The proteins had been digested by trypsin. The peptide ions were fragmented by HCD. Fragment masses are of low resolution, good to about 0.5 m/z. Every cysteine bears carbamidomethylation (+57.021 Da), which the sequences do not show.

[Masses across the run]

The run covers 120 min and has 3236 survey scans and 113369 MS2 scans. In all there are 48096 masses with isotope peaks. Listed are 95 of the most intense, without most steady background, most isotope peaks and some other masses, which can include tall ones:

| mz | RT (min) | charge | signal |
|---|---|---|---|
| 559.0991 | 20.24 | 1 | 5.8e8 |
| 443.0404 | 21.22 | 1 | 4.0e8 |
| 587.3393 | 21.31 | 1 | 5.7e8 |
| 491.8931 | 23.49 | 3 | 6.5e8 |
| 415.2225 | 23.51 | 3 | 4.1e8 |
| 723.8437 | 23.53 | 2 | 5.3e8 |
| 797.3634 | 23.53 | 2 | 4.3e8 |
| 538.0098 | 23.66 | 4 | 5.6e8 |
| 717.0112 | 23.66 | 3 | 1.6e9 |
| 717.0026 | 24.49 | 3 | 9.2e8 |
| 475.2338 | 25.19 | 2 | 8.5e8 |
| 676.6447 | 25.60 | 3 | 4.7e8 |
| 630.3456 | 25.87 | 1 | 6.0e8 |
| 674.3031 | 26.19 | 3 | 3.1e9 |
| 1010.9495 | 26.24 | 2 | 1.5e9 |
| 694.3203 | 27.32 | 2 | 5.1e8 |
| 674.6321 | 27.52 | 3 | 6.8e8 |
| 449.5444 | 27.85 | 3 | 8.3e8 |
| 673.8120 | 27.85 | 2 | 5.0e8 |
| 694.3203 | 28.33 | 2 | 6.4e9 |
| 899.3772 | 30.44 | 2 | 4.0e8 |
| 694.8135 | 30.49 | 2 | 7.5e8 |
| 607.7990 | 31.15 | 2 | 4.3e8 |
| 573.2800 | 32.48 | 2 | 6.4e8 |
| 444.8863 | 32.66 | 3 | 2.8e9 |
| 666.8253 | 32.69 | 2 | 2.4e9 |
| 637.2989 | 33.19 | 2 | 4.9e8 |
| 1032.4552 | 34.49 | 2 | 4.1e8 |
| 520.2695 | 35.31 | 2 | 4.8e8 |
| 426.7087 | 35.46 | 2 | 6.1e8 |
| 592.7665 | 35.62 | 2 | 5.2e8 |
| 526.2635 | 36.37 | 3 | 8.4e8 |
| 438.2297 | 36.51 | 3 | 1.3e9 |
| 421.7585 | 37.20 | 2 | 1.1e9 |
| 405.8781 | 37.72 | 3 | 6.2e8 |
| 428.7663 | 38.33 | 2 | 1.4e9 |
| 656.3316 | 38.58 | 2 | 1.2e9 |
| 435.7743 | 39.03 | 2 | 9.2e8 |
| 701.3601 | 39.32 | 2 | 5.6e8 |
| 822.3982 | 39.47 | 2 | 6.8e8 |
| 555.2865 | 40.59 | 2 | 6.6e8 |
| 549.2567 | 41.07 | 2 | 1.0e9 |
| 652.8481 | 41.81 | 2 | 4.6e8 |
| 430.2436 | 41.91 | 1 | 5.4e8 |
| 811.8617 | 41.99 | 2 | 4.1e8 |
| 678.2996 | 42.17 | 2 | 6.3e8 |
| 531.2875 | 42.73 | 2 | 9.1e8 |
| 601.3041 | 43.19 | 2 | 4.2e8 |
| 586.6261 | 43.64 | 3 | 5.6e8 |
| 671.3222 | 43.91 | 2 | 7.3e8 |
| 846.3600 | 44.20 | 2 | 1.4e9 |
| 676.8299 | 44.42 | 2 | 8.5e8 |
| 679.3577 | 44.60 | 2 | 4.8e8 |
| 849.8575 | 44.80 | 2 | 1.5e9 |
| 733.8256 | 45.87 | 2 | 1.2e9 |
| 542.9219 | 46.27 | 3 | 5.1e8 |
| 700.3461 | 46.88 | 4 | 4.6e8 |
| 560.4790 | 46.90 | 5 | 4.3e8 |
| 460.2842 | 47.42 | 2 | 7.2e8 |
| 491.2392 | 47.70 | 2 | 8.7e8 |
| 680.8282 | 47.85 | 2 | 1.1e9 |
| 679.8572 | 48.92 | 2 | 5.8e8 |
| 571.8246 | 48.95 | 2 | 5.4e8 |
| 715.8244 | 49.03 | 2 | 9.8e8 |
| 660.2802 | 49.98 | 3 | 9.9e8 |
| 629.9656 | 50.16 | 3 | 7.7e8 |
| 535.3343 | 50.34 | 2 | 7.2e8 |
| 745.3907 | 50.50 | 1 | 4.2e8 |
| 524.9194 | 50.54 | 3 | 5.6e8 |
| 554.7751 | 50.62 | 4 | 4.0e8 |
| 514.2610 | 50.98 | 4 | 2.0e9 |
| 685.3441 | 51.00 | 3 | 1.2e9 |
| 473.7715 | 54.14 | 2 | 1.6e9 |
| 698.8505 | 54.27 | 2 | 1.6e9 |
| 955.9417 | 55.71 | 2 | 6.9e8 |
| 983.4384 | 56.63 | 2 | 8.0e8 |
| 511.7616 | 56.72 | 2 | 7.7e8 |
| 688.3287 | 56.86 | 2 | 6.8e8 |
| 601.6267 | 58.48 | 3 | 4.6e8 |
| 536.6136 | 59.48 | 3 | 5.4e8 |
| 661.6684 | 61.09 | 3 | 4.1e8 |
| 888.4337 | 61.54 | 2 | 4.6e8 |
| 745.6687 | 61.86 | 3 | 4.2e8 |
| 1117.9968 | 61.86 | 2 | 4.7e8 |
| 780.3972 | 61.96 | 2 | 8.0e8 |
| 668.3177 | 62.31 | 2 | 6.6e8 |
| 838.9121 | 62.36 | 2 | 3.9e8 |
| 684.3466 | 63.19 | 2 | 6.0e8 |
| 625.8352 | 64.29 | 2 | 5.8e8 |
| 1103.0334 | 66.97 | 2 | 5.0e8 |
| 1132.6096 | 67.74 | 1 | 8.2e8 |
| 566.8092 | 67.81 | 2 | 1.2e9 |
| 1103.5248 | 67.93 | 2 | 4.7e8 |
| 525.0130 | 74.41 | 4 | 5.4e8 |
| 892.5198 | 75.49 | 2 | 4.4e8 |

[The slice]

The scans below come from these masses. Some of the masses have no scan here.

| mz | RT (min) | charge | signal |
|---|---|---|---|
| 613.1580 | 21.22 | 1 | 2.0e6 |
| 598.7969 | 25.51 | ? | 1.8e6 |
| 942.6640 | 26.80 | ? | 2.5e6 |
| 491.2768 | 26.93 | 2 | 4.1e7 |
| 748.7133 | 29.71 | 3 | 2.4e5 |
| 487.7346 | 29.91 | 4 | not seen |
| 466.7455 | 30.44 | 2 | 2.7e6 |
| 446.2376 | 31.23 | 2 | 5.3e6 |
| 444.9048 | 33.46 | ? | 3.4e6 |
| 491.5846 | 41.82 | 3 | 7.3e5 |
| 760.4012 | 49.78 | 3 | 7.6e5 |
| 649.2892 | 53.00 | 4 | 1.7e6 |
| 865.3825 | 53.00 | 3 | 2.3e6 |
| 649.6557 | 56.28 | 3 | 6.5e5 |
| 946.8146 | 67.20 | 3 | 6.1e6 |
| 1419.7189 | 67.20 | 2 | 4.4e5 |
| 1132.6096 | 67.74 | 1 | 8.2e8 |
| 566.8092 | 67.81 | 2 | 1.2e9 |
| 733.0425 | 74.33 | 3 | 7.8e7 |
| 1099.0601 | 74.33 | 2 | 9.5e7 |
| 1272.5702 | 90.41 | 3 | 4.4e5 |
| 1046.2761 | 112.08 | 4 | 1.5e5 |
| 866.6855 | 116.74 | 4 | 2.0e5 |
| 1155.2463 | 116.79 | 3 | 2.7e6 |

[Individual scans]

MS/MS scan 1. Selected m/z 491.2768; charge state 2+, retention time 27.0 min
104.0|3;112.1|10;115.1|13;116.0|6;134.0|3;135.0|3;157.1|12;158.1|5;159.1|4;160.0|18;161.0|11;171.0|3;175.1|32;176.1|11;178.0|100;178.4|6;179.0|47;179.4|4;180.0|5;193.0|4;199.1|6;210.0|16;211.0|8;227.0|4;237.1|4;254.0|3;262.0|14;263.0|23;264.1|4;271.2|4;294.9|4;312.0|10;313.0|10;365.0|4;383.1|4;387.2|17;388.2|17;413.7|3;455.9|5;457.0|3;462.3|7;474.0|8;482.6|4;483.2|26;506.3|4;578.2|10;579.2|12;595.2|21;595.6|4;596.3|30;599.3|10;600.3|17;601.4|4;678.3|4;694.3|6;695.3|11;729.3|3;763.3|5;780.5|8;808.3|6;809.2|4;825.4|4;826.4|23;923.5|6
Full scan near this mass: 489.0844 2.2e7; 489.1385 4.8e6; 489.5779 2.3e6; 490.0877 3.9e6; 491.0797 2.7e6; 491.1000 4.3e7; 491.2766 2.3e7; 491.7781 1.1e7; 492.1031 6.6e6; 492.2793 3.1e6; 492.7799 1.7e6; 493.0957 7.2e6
Peptide: RPEPDVLR
Confidence in the match: 99%
Interpreted peaks:
y1-H2O	157.1
y1	175.1
b2-NH3	237.1
b2	254.0
y2-NH3	271.2
b3	383.1
y3	387.2
b4-H2O	462.3
b5-NH3	578.2
b5	595.2
y5	599.3
b6	694.3
y7-NH3	808.3
y7	825.4

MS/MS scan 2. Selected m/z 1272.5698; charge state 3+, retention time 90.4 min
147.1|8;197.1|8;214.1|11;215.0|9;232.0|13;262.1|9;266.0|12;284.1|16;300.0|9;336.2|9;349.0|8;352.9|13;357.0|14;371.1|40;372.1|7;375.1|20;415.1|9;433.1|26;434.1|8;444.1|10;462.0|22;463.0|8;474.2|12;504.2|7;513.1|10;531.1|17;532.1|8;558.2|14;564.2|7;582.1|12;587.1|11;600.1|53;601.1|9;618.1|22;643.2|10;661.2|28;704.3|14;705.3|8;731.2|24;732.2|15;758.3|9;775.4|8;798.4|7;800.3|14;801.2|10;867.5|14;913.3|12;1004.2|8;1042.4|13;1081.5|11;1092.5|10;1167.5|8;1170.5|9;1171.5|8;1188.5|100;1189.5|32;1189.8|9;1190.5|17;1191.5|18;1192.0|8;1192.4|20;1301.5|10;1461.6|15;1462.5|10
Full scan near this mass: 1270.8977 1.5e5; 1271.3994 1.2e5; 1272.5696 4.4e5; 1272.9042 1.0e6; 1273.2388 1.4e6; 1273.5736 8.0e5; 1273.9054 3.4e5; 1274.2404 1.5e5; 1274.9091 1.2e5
Peptide: [Acetyl]-ATCSSSIVINDDEPGYDLDLFCIPSHYAEDLEK
Confidence in the match: 90%
Interpreted peaks:
y1	147.1
b2-H2O	197.1
b3-H2O	357.0
y3-H2O	371.1
y3-H2O iso1	372.1
b3	375.1
b4-H2O	444.1
b4	462.0
b4 iso1	463.0
y4	504.2
b5-H2O	531.1
b5-H2O iso1	532.1
b6-H2O	618.1
y6	704.3
y6 iso1	705.3
b7-H2O or y12++	731.2
y7 or b16-H2O++	867.5
y10-H2O	1170.5
y10	1188.5
y10 iso1	1189.5
y20++	1191.5
y11	1301.5
y12	1461.6
y12 iso1	1462.5

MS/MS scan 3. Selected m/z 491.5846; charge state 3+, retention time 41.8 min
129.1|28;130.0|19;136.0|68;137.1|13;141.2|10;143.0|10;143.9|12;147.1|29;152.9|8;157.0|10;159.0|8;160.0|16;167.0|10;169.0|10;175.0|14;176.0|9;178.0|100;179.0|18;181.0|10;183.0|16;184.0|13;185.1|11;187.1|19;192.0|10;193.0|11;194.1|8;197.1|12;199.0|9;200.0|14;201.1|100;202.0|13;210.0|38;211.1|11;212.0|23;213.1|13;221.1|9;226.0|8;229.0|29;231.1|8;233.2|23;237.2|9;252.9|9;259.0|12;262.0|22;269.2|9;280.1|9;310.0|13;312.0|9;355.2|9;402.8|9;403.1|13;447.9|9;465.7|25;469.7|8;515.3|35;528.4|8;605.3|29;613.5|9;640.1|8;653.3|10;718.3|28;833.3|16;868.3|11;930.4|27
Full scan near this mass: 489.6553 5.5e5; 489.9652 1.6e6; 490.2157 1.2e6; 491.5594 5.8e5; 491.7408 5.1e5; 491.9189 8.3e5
Peptide: DLISNPDIHGTYK
Confidence in the match: 99%
Interpreted peaks:
y1-H2O	129.1
Imm-Y	136.0
y1	147.1
a2	201.1
b2	229.0
y2	310.0
y8++	465.7
a5	515.3
y5	605.3
b6	640.1
y6	718.3
y7	833.3
b8	868.3
y8	930.4

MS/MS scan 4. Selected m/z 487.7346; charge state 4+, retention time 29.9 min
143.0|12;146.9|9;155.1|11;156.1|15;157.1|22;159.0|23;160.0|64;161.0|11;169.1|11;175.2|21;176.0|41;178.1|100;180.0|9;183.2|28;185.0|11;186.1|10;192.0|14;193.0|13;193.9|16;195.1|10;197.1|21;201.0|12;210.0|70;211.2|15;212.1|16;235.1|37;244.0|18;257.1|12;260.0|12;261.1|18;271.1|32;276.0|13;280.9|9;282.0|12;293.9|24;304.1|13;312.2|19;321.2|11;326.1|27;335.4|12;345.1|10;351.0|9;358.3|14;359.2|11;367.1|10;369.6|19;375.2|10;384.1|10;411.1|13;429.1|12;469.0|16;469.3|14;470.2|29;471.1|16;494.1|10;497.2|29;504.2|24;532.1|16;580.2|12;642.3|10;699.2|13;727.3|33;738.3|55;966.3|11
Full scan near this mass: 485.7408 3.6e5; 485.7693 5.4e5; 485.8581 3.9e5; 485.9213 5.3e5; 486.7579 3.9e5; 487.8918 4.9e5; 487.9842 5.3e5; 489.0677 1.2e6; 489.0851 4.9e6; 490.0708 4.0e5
Peptide: RGGPETEASPLDPHAEER
Confidence in the match: 99%
Interpreted peaks:
y1-H2O	157.1
y1	175.2
b2-NH3	197.1
b3	271.1
y2	304.1
y5++	321.2
y6++	369.6
b5	497.2
y4	504.2
y9++	532.1
b7	727.3
y6	738.3
y8	966.3

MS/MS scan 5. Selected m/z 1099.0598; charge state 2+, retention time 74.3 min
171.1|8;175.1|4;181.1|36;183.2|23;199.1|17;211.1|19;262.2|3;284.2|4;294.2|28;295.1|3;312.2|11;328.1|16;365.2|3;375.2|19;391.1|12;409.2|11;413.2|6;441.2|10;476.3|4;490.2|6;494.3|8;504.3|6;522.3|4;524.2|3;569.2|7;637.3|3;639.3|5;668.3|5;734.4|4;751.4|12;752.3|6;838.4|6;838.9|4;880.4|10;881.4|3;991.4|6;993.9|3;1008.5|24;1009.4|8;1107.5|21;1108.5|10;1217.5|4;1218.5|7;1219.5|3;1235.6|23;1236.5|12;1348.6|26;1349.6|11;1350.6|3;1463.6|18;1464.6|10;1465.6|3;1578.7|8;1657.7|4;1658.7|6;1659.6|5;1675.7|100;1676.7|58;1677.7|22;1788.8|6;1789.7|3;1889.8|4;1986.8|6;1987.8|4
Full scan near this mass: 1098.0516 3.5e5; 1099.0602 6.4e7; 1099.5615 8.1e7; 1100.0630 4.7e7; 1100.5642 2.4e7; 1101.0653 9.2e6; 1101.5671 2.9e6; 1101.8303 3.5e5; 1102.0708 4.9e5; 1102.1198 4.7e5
Peptide: PLPTLPDDIQVQENFDLSR
Confidence in the match: 98%
Interpreted peaks:
y1	175.1
a2	183.2
b2	211.1
y2	262.2
y3	375.2
b4-H2O	391.1
b4	409.2
y4	490.2
a5	494.3
b5-H2O	504.3
b5	522.3
y5	637.3
b7	734.4
y6	751.4
y6 iso1	752.3
y14++	838.4
y7	880.4
y7 iso1	881.4
y8-NH3	991.4
y17++	993.9
y8	1008.5
y8 iso1	1009.4
y9	1107.5
y9 iso1	1108.5
y10-H2O	1217.5
y10-NH3	1218.5
y10-NH3 iso1	1219.5
y10	1235.6
y10 iso1	1236.5
y11	1348.6
y11 iso1	1349.6
y12	1463.6
y12 iso1	1464.6
y13	1578.7
y14-H2O	1657.7
y14-NH3	1658.7
y14-NH3 iso1	1659.6
y14	1675.7
y14 iso1	1676.7
y15	1788.8
y15 iso1	1789.7
y16	1889.8
y17	1986.8
y17 iso1	1987.8

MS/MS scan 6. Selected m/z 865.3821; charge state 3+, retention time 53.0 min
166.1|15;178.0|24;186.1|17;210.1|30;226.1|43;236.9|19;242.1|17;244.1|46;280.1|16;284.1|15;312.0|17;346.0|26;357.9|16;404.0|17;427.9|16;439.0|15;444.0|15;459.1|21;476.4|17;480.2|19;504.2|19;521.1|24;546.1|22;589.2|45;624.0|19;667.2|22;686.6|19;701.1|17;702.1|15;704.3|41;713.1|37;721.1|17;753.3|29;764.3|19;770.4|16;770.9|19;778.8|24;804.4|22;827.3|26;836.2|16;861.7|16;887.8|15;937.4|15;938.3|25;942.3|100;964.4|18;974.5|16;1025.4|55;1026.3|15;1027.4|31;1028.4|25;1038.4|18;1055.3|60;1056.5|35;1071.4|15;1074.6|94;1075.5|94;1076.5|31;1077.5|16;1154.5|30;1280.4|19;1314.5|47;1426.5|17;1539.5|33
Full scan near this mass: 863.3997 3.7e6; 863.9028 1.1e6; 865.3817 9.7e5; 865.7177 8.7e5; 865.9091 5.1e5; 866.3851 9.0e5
Peptide: KLFDYCDIPQCESSFDCGKPK
Confidence in the match: 99%
Interpreted peaks:
y2-H2O	226.1
b2	242.1
y2	244.1
y11+++	439.0
b4	504.2
y5	589.2
b5	667.2
y6	704.3
y13++	770.4
b6	827.3
y8	938.3
b7	942.3
y16++	964.4
y9	1025.4
y9 iso1	1026.3
a8	1027.4
b8-NH3	1038.4
b8	1055.3
b8 iso1	1056.5
b17-H2O++	1074.6
y10	1154.5
y11	1314.5
y13	1539.5

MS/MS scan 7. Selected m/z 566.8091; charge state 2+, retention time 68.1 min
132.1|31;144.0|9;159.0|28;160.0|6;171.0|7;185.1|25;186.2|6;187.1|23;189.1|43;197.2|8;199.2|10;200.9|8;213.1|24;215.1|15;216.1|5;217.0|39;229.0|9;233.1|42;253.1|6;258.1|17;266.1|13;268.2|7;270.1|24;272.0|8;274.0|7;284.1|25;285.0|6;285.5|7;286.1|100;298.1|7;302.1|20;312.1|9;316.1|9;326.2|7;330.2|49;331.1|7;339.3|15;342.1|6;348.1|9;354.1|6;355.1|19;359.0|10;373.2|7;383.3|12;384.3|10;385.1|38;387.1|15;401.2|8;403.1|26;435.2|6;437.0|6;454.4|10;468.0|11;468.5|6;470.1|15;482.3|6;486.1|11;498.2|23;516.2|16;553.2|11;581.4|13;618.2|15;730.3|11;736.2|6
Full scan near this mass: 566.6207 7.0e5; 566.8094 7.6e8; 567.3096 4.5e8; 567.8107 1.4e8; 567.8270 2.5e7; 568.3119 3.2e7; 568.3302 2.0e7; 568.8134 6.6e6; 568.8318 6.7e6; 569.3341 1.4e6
Peptide: GDIVLTSVDTL
Confidence in the match: 99%
Interpreted peaks:
y1	132.1
y2-H2O	215.1
y2	233.1
a3	258.1
b3-H2O	268.2
b3	286.1
y3-H2O	330.2
y3	348.1
b4	385.1
b5	498.2
y5-H2O	516.2
y7-H2O	730.3

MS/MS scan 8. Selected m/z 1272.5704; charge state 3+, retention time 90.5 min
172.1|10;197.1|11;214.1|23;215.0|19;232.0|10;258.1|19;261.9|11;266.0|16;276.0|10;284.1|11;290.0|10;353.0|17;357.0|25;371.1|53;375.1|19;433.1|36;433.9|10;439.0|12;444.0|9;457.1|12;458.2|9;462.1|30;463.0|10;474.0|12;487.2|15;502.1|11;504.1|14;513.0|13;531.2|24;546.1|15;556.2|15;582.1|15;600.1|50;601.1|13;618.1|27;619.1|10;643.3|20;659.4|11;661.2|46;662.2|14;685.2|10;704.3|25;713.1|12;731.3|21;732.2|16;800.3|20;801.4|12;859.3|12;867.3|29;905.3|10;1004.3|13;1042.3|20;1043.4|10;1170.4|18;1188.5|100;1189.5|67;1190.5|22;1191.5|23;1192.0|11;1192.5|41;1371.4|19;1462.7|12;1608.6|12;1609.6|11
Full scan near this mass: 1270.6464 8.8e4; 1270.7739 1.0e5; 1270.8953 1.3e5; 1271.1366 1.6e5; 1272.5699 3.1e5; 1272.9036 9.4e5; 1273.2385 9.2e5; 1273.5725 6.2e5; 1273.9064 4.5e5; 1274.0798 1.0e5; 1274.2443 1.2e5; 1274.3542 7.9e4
The same precursor as scan 2 and at about the same time. The peaks in common include scan 2's b3, b4, y4, y6, y10 and y20++.
Peptide: [Acetyl]-ATCSSSIVINDDEPGYDLDLFCIPSHYAEDLEK
Confidence in the match: 90%
Interpreted peaks:
b2-H2O	197.1
y2-H2O	258.1
y2	276.0
b3-H2O	357.0
y3-H2O	371.1
b3	375.1
b4-H2O	444.0
b4	462.1
b4 iso1	463.0
y4-NH3	487.2
y4	504.1
b5-H2O	531.2
b6-H2O	618.1
b6-H2O iso1	619.1
y6	704.3
y12++ or b7-H2O	731.3
y7	867.3
y8	1004.3
y10-H2O	1170.4
y10	1188.5
y10 iso1	1189.5
y20++	1191.5
y23++	1371.4
y13	1608.6
y13 iso1	1609.6

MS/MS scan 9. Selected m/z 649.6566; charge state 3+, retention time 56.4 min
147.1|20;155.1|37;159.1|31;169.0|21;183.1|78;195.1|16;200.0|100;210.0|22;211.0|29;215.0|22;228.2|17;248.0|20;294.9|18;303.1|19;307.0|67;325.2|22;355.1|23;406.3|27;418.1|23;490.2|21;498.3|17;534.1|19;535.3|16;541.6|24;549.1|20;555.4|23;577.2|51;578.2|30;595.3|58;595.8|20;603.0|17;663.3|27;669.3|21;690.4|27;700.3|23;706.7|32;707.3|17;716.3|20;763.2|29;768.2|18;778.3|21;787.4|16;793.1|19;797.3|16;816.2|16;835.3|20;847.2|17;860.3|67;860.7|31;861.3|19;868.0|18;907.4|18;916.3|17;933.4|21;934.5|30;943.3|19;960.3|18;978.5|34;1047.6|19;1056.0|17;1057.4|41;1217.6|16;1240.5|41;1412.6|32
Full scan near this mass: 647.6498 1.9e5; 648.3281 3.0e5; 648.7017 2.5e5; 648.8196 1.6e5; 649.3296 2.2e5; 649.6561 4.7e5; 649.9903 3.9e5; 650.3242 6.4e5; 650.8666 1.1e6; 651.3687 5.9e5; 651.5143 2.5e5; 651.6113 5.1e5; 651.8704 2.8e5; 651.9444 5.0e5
Peptide: NLPPLTADFAEDKEVCK
Confidence in the match: 99%
Interpreted peaks:
y1	147.1
a2	200.0
b2-H2O	210.0
b2-NH3	211.0
b2	228.2
y2	307.0
b3	325.2
y3	406.3
y8++	490.2
y14+++	541.6
y5	663.3
b7-NH3	690.4
y12++ or b13++	706.7
y13++	763.2
y6	778.3
y15++	860.3
y7	907.4
y8-H2O	960.3
y8	978.5
y10	1240.5
y12	1412.6

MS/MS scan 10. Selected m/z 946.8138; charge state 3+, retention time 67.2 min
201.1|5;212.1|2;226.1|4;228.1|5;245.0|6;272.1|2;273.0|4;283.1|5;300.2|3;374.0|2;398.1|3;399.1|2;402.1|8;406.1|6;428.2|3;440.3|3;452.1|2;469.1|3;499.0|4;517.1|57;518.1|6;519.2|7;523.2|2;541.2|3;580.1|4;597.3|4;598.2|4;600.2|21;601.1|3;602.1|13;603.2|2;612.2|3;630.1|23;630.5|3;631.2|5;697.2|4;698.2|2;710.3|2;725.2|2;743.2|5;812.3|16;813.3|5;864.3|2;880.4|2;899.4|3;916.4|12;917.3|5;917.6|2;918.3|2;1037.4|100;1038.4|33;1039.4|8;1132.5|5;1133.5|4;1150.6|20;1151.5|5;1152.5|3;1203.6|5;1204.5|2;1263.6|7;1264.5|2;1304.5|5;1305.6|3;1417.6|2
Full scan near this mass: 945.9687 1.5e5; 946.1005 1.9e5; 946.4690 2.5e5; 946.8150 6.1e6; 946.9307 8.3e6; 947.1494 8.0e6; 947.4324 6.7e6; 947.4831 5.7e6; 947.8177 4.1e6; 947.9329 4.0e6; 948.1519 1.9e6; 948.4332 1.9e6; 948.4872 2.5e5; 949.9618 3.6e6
Peptide: AEVQVGLQPGQGEQLTASEPNWLTTGK
Confidence in the match: 90%
Interpreted peaks:
b2	201.1
a3	272.1
b3	300.2
y4	406.1
b4	428.2
y5	519.2
y9++	523.2
y11++	602.1
b7	697.2
b7 iso1	698.2
y8	916.4
y8 iso1	917.3
y10	1132.5
y10 iso1	1133.5
y11	1203.6
y11 iso1	1204.5
y12	1304.5
y12 iso1	1305.6
y13	1417.6

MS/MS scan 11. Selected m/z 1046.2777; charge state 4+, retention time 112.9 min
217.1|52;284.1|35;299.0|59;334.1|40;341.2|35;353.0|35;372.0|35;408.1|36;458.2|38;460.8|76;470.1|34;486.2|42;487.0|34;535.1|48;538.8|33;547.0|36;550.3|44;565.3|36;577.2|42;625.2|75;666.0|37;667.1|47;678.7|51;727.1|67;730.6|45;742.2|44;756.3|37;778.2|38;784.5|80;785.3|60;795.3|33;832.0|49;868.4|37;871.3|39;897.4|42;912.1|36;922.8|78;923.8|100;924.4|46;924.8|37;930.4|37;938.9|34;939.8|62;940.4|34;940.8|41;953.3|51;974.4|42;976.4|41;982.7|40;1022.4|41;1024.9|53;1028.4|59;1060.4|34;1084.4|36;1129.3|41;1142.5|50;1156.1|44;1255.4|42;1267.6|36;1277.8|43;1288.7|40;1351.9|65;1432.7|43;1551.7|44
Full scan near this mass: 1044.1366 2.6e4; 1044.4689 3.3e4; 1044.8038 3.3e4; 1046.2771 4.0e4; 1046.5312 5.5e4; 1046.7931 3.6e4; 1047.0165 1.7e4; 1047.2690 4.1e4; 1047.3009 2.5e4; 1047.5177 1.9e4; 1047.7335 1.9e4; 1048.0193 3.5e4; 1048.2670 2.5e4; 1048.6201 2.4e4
Peptide: no reliable match

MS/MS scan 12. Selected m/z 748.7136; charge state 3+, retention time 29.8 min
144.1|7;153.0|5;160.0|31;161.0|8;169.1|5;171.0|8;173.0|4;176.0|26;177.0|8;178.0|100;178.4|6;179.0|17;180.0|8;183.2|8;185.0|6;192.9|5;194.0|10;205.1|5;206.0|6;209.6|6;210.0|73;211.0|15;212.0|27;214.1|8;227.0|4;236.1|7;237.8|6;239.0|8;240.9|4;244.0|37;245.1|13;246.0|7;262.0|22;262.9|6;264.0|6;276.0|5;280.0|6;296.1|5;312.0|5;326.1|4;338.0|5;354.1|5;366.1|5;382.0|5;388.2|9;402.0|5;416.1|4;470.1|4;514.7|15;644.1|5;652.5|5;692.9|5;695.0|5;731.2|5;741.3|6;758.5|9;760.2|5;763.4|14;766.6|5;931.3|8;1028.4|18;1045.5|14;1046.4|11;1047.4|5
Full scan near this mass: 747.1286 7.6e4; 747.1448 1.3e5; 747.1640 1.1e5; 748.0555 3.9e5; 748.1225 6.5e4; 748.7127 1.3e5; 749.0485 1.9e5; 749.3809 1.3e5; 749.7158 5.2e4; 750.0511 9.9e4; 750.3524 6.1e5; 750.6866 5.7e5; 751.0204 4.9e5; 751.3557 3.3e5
Peptide: APLQPQQPPATSPGGGDEKPSGK
Confidence in the match: 90%
Interpreted peaks:
b2	169.1
y4	388.2
y11++	514.7
y16++	741.3
y7	760.2
b7	763.4
y10	931.3
y11 or b10	1028.4

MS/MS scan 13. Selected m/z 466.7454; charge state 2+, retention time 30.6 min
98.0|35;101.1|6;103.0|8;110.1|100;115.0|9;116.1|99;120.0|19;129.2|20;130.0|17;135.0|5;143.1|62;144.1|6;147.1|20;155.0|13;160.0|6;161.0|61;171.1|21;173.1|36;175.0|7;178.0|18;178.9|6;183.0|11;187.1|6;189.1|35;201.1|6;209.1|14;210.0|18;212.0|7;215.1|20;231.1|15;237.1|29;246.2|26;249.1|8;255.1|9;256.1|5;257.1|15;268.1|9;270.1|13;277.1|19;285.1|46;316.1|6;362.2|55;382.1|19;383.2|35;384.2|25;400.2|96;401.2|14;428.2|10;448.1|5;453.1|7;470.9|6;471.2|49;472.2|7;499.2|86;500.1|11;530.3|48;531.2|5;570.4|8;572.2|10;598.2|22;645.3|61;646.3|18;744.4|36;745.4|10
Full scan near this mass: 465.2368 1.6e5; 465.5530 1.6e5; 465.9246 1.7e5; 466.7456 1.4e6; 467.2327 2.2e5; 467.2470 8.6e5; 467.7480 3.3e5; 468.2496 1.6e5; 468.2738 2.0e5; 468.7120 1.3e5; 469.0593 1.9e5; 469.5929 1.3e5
Peptide: STVDFHVK
Confidence in the match: 99%
Interpreted peaks:
Imm-H	110.1
Imm-F	120.0
y1-H2O	129.2
y1	147.1
a2	161.0
b2-H2O	171.1
b2	189.1
y2	246.2
b3-H2O	270.1
y3	383.2
y4	530.3
y4 iso1	531.2
y5	645.3
y5 iso1	646.3
y6	744.4
y6 iso1	745.4

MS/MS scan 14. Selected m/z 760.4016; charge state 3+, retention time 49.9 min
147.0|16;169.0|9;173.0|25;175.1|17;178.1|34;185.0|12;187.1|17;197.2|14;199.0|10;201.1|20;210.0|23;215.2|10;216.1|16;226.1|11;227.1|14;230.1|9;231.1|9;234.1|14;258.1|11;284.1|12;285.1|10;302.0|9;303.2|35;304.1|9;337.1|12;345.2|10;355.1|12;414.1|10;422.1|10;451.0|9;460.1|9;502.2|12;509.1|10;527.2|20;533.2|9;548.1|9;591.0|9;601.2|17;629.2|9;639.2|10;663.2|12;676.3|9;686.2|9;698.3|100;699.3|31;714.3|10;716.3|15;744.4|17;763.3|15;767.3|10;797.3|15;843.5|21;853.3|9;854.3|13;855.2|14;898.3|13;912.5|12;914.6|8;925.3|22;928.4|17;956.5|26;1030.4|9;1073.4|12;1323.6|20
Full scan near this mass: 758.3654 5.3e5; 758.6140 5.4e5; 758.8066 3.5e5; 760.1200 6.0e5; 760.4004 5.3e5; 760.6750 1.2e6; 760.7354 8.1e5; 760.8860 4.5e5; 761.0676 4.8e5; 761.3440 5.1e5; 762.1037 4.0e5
Peptide: GVHPGPQAVLPEGQDVPVAGAGAR
Confidence in the match: 99%
Interpreted peaks:
y1	175.1
y3	303.2
b7++	337.1
y5-NH3	414.1
b9++	422.1
y6	502.2
b11++ or b6-H2O	527.2
y7	601.2
y8	698.3
y8 iso1	699.3
a8	716.3
b8	744.4
y9	797.3
b9	843.5
y10	912.5
a10	928.4
b10	956.5
y14	1323.6

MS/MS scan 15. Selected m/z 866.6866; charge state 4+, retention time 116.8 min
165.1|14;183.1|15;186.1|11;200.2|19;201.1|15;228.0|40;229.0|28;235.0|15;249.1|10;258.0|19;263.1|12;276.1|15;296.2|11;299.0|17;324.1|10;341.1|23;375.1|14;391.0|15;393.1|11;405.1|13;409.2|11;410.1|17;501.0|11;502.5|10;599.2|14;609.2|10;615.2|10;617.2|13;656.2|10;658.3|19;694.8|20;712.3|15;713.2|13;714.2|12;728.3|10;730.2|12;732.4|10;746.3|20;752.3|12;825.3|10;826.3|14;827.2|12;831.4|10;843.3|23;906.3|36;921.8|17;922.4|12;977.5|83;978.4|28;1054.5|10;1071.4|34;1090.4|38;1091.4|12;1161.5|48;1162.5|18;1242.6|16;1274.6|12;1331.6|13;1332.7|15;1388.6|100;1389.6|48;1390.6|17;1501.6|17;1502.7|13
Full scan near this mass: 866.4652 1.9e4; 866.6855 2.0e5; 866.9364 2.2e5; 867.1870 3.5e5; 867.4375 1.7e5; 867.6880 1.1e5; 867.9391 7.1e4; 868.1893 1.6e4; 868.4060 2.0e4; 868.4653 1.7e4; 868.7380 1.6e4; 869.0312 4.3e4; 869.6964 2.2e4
Peptide: LDLNSDGQLDFQEFLNLIGGLAIACHESFVK
Confidence in the match: 99%
Interpreted peaks:
y2-H2O	228.0
b3-H2O	324.1
y3	393.1
y5	609.2
b6	658.3
y13++	694.8
y6-H2O	728.3
y6	746.3
b8-H2O	825.3
b8-NH3	826.3
b8	843.3
y7	906.3
y17++	921.8
y8	977.5
y8 iso1	978.4
b10-NH3	1054.5
b10	1071.4
y9	1090.4
y9 iso1	1091.4
y10	1161.5
y10 iso1	1162.5
y11	1274.6
y12	1331.6
y13	1388.6
y13 iso1	1389.6
y14	1501.6
y14 iso1	1502.7

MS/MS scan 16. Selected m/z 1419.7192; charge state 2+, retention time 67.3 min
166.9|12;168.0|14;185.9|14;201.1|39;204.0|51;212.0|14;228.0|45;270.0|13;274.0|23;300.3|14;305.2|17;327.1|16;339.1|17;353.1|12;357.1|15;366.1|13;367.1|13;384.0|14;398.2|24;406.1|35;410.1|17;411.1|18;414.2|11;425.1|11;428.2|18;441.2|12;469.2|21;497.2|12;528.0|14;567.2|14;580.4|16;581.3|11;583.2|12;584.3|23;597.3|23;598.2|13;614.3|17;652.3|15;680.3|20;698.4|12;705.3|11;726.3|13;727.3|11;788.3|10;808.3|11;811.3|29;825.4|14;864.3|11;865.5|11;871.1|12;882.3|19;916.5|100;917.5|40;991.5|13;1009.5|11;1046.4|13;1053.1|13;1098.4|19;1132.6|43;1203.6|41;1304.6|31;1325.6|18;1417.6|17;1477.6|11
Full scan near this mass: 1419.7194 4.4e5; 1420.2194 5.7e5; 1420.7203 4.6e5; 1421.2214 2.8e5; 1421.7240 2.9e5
The same neutral mass as scan 10, in a different charge state and at about the same time. The peaks in common include that scan's b2, b4, y4, y8, y10, y11, y12 and y13.
Peptide: AEVQVGLQPGQGEQLTASEPNWLTTGK
Confidence in the match: 95%
Interpreted peaks:
b2	201.1
y2	204.0
y3	305.2
y4	406.1
b4-H2O	410.1
b4-NH3	411.1
b4	428.2
b6-NH3	567.2
b6	584.3
b7-NH3	680.3
y6	705.3
b8-NH3	808.3
b8	825.4
y8	916.5
y8 iso1	917.5
y10	1132.6
y11	1203.6
y12	1304.6
y13	1417.6

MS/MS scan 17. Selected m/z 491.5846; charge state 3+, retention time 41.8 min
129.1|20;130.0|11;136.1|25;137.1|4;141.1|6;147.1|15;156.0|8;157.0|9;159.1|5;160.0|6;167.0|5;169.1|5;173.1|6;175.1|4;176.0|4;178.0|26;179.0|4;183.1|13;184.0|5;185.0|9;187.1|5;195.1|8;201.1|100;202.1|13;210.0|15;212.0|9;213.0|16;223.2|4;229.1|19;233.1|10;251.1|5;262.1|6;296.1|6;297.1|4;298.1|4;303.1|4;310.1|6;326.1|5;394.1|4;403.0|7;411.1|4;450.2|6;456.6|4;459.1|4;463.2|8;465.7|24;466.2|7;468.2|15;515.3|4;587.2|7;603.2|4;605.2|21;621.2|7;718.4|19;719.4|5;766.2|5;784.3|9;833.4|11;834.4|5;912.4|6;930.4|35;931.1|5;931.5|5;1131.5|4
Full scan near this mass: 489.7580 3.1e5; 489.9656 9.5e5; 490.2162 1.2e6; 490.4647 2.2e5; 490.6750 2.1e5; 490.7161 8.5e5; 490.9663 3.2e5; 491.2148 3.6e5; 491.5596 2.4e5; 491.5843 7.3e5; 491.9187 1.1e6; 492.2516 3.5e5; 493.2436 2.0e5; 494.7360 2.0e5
The same precursor as scan 3 and at about the same time. The peaks in common include that scan's b2, y1, y2, y5, y6, y7, y8 and y8++.
Peptide: DLISNPDIHGTYK
Confidence in the match: 99%
Interpreted peaks:
y1-H2O	129.1
Imm-Y	136.1
y1	147.1
a2	201.1
b2	229.1
y5++	303.1
y2	310.1
y4-H2O	450.2
y8++	465.7
y4	468.2
y5-H2O	587.2
y5	605.2
y6	718.4
y6 iso1	719.4
y7	833.4
y7 iso1	834.4
y8-H2O	912.4
y8	930.4
y10	1131.5

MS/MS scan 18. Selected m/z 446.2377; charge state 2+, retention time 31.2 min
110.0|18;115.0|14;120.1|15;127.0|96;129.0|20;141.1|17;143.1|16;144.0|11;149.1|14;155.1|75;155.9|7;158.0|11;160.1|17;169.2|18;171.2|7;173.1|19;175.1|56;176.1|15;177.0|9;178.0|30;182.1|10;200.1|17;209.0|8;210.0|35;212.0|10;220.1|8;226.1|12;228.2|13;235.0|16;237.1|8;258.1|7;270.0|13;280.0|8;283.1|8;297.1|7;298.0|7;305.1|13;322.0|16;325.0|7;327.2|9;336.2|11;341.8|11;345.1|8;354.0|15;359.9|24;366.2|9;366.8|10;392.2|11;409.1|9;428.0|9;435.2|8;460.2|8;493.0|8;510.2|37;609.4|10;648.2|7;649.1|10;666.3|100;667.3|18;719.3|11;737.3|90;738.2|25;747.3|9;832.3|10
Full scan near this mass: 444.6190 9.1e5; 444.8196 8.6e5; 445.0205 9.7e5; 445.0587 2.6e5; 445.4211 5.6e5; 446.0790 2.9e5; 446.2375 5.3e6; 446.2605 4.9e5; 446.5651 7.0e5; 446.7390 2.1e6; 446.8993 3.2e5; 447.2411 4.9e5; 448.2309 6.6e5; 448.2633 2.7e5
Peptide: GPAGVTSFR
Confidence in the match: 99%
Interpreted peaks:
Imm-F	120.1
a2	127.0
b2	155.1
y1-NH3	158.0
y1	175.1
b3	226.1
b4	283.1
y2	322.0
y3-NH3	392.2
y3	409.1
y4	510.2
y5	609.4
y6-H2O	648.2
y6	666.3
y6 iso1	667.3
y7	737.3
y7 iso1	738.2

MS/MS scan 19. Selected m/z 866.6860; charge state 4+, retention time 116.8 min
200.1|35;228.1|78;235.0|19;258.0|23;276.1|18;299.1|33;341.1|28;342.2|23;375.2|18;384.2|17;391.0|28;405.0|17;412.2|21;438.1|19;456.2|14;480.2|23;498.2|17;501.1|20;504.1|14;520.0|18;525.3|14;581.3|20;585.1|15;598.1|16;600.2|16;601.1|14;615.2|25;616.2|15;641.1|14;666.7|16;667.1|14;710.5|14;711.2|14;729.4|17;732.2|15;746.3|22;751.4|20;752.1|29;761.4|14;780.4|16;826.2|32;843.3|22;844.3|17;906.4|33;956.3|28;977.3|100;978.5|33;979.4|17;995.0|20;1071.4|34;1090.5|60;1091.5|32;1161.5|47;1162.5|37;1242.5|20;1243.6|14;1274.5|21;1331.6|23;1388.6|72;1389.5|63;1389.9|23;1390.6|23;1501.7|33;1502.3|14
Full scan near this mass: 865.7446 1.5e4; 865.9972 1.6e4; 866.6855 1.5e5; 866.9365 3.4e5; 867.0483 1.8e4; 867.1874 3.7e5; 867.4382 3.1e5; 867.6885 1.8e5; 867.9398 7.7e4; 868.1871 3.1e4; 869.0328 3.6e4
Same precursor as scan 15 and at about the same time. Shared peaks include that scan's y7, y8, y9, y10, y11, y12, y13 and y14.
Peptide: LDLNSDGQLDFQEFLNLIGGLAIACHESFVK
Confidence in the match: 99%
Interpreted peaks:
y2-H2O	228.1
y3-H2O	375.2
b4-H2O	438.1
b4	456.2
y4	480.2
b5-H2O	525.3
y10++	581.3
b6-NH3	641.1
y6	746.3
y14++	751.4
b8	843.3
y7	906.4
b9	956.3
y8	977.3
y8 iso1	978.5
y18++	995.0
b10	1071.4
y9	1090.5
y9 iso1	1091.5
y10	1161.5
y10 iso1	1162.5
y11	1274.5
y12	1331.6
y13	1388.6
y13 iso1	1389.5
y14	1501.7

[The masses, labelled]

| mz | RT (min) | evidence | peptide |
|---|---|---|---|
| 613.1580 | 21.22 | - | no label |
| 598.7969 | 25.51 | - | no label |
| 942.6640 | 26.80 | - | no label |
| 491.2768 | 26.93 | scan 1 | RPEPDVLR |
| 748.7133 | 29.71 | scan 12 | APLQPQQPPATSPGGGDEKPSGK |
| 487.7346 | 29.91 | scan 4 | RGGPETEASPLDPHAEER |
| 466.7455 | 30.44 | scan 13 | STVDFHVK |
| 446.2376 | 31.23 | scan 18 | GPAGVTSFR |
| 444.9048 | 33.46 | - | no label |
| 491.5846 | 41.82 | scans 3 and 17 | DLISNPDIHGTYK |
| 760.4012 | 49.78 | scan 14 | GVHPGPQAVLPEGQDVPVAGAGAR |
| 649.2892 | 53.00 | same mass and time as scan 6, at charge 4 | KLFDYCDIPQCESSFDCGKPK |
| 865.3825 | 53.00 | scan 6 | KLFDYCDIPQCESSFDCGKPK |
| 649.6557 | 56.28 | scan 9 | NLPPLTADFAEDKEVCK |
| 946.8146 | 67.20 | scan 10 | AEVQVGLQPGQGEQLTASEPNWLTTGK |
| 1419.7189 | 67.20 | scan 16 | AEVQVGLQPGQGEQLTASEPNWLTTGK |
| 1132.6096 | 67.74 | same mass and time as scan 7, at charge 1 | GDIVLTSVDTL |
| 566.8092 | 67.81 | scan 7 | GDIVLTSVDTL |
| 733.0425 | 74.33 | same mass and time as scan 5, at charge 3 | PLPTLPDDIQVQENFDLSR |
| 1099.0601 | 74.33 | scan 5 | PLPTLPDDIQVQENFDLSR |
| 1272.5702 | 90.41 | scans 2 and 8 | [Acetyl]-ATCSSSIVINDDEPGYDLDLFCIPSHYAEDLEK |
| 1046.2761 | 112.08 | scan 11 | no label |
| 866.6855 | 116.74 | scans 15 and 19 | LDLNSDGQLDFQEFLNLIGGLAIACHESFVK |
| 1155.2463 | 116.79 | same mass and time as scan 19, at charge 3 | LDLNSDGQLDFQEFLNLIGGLAIACHESFVK |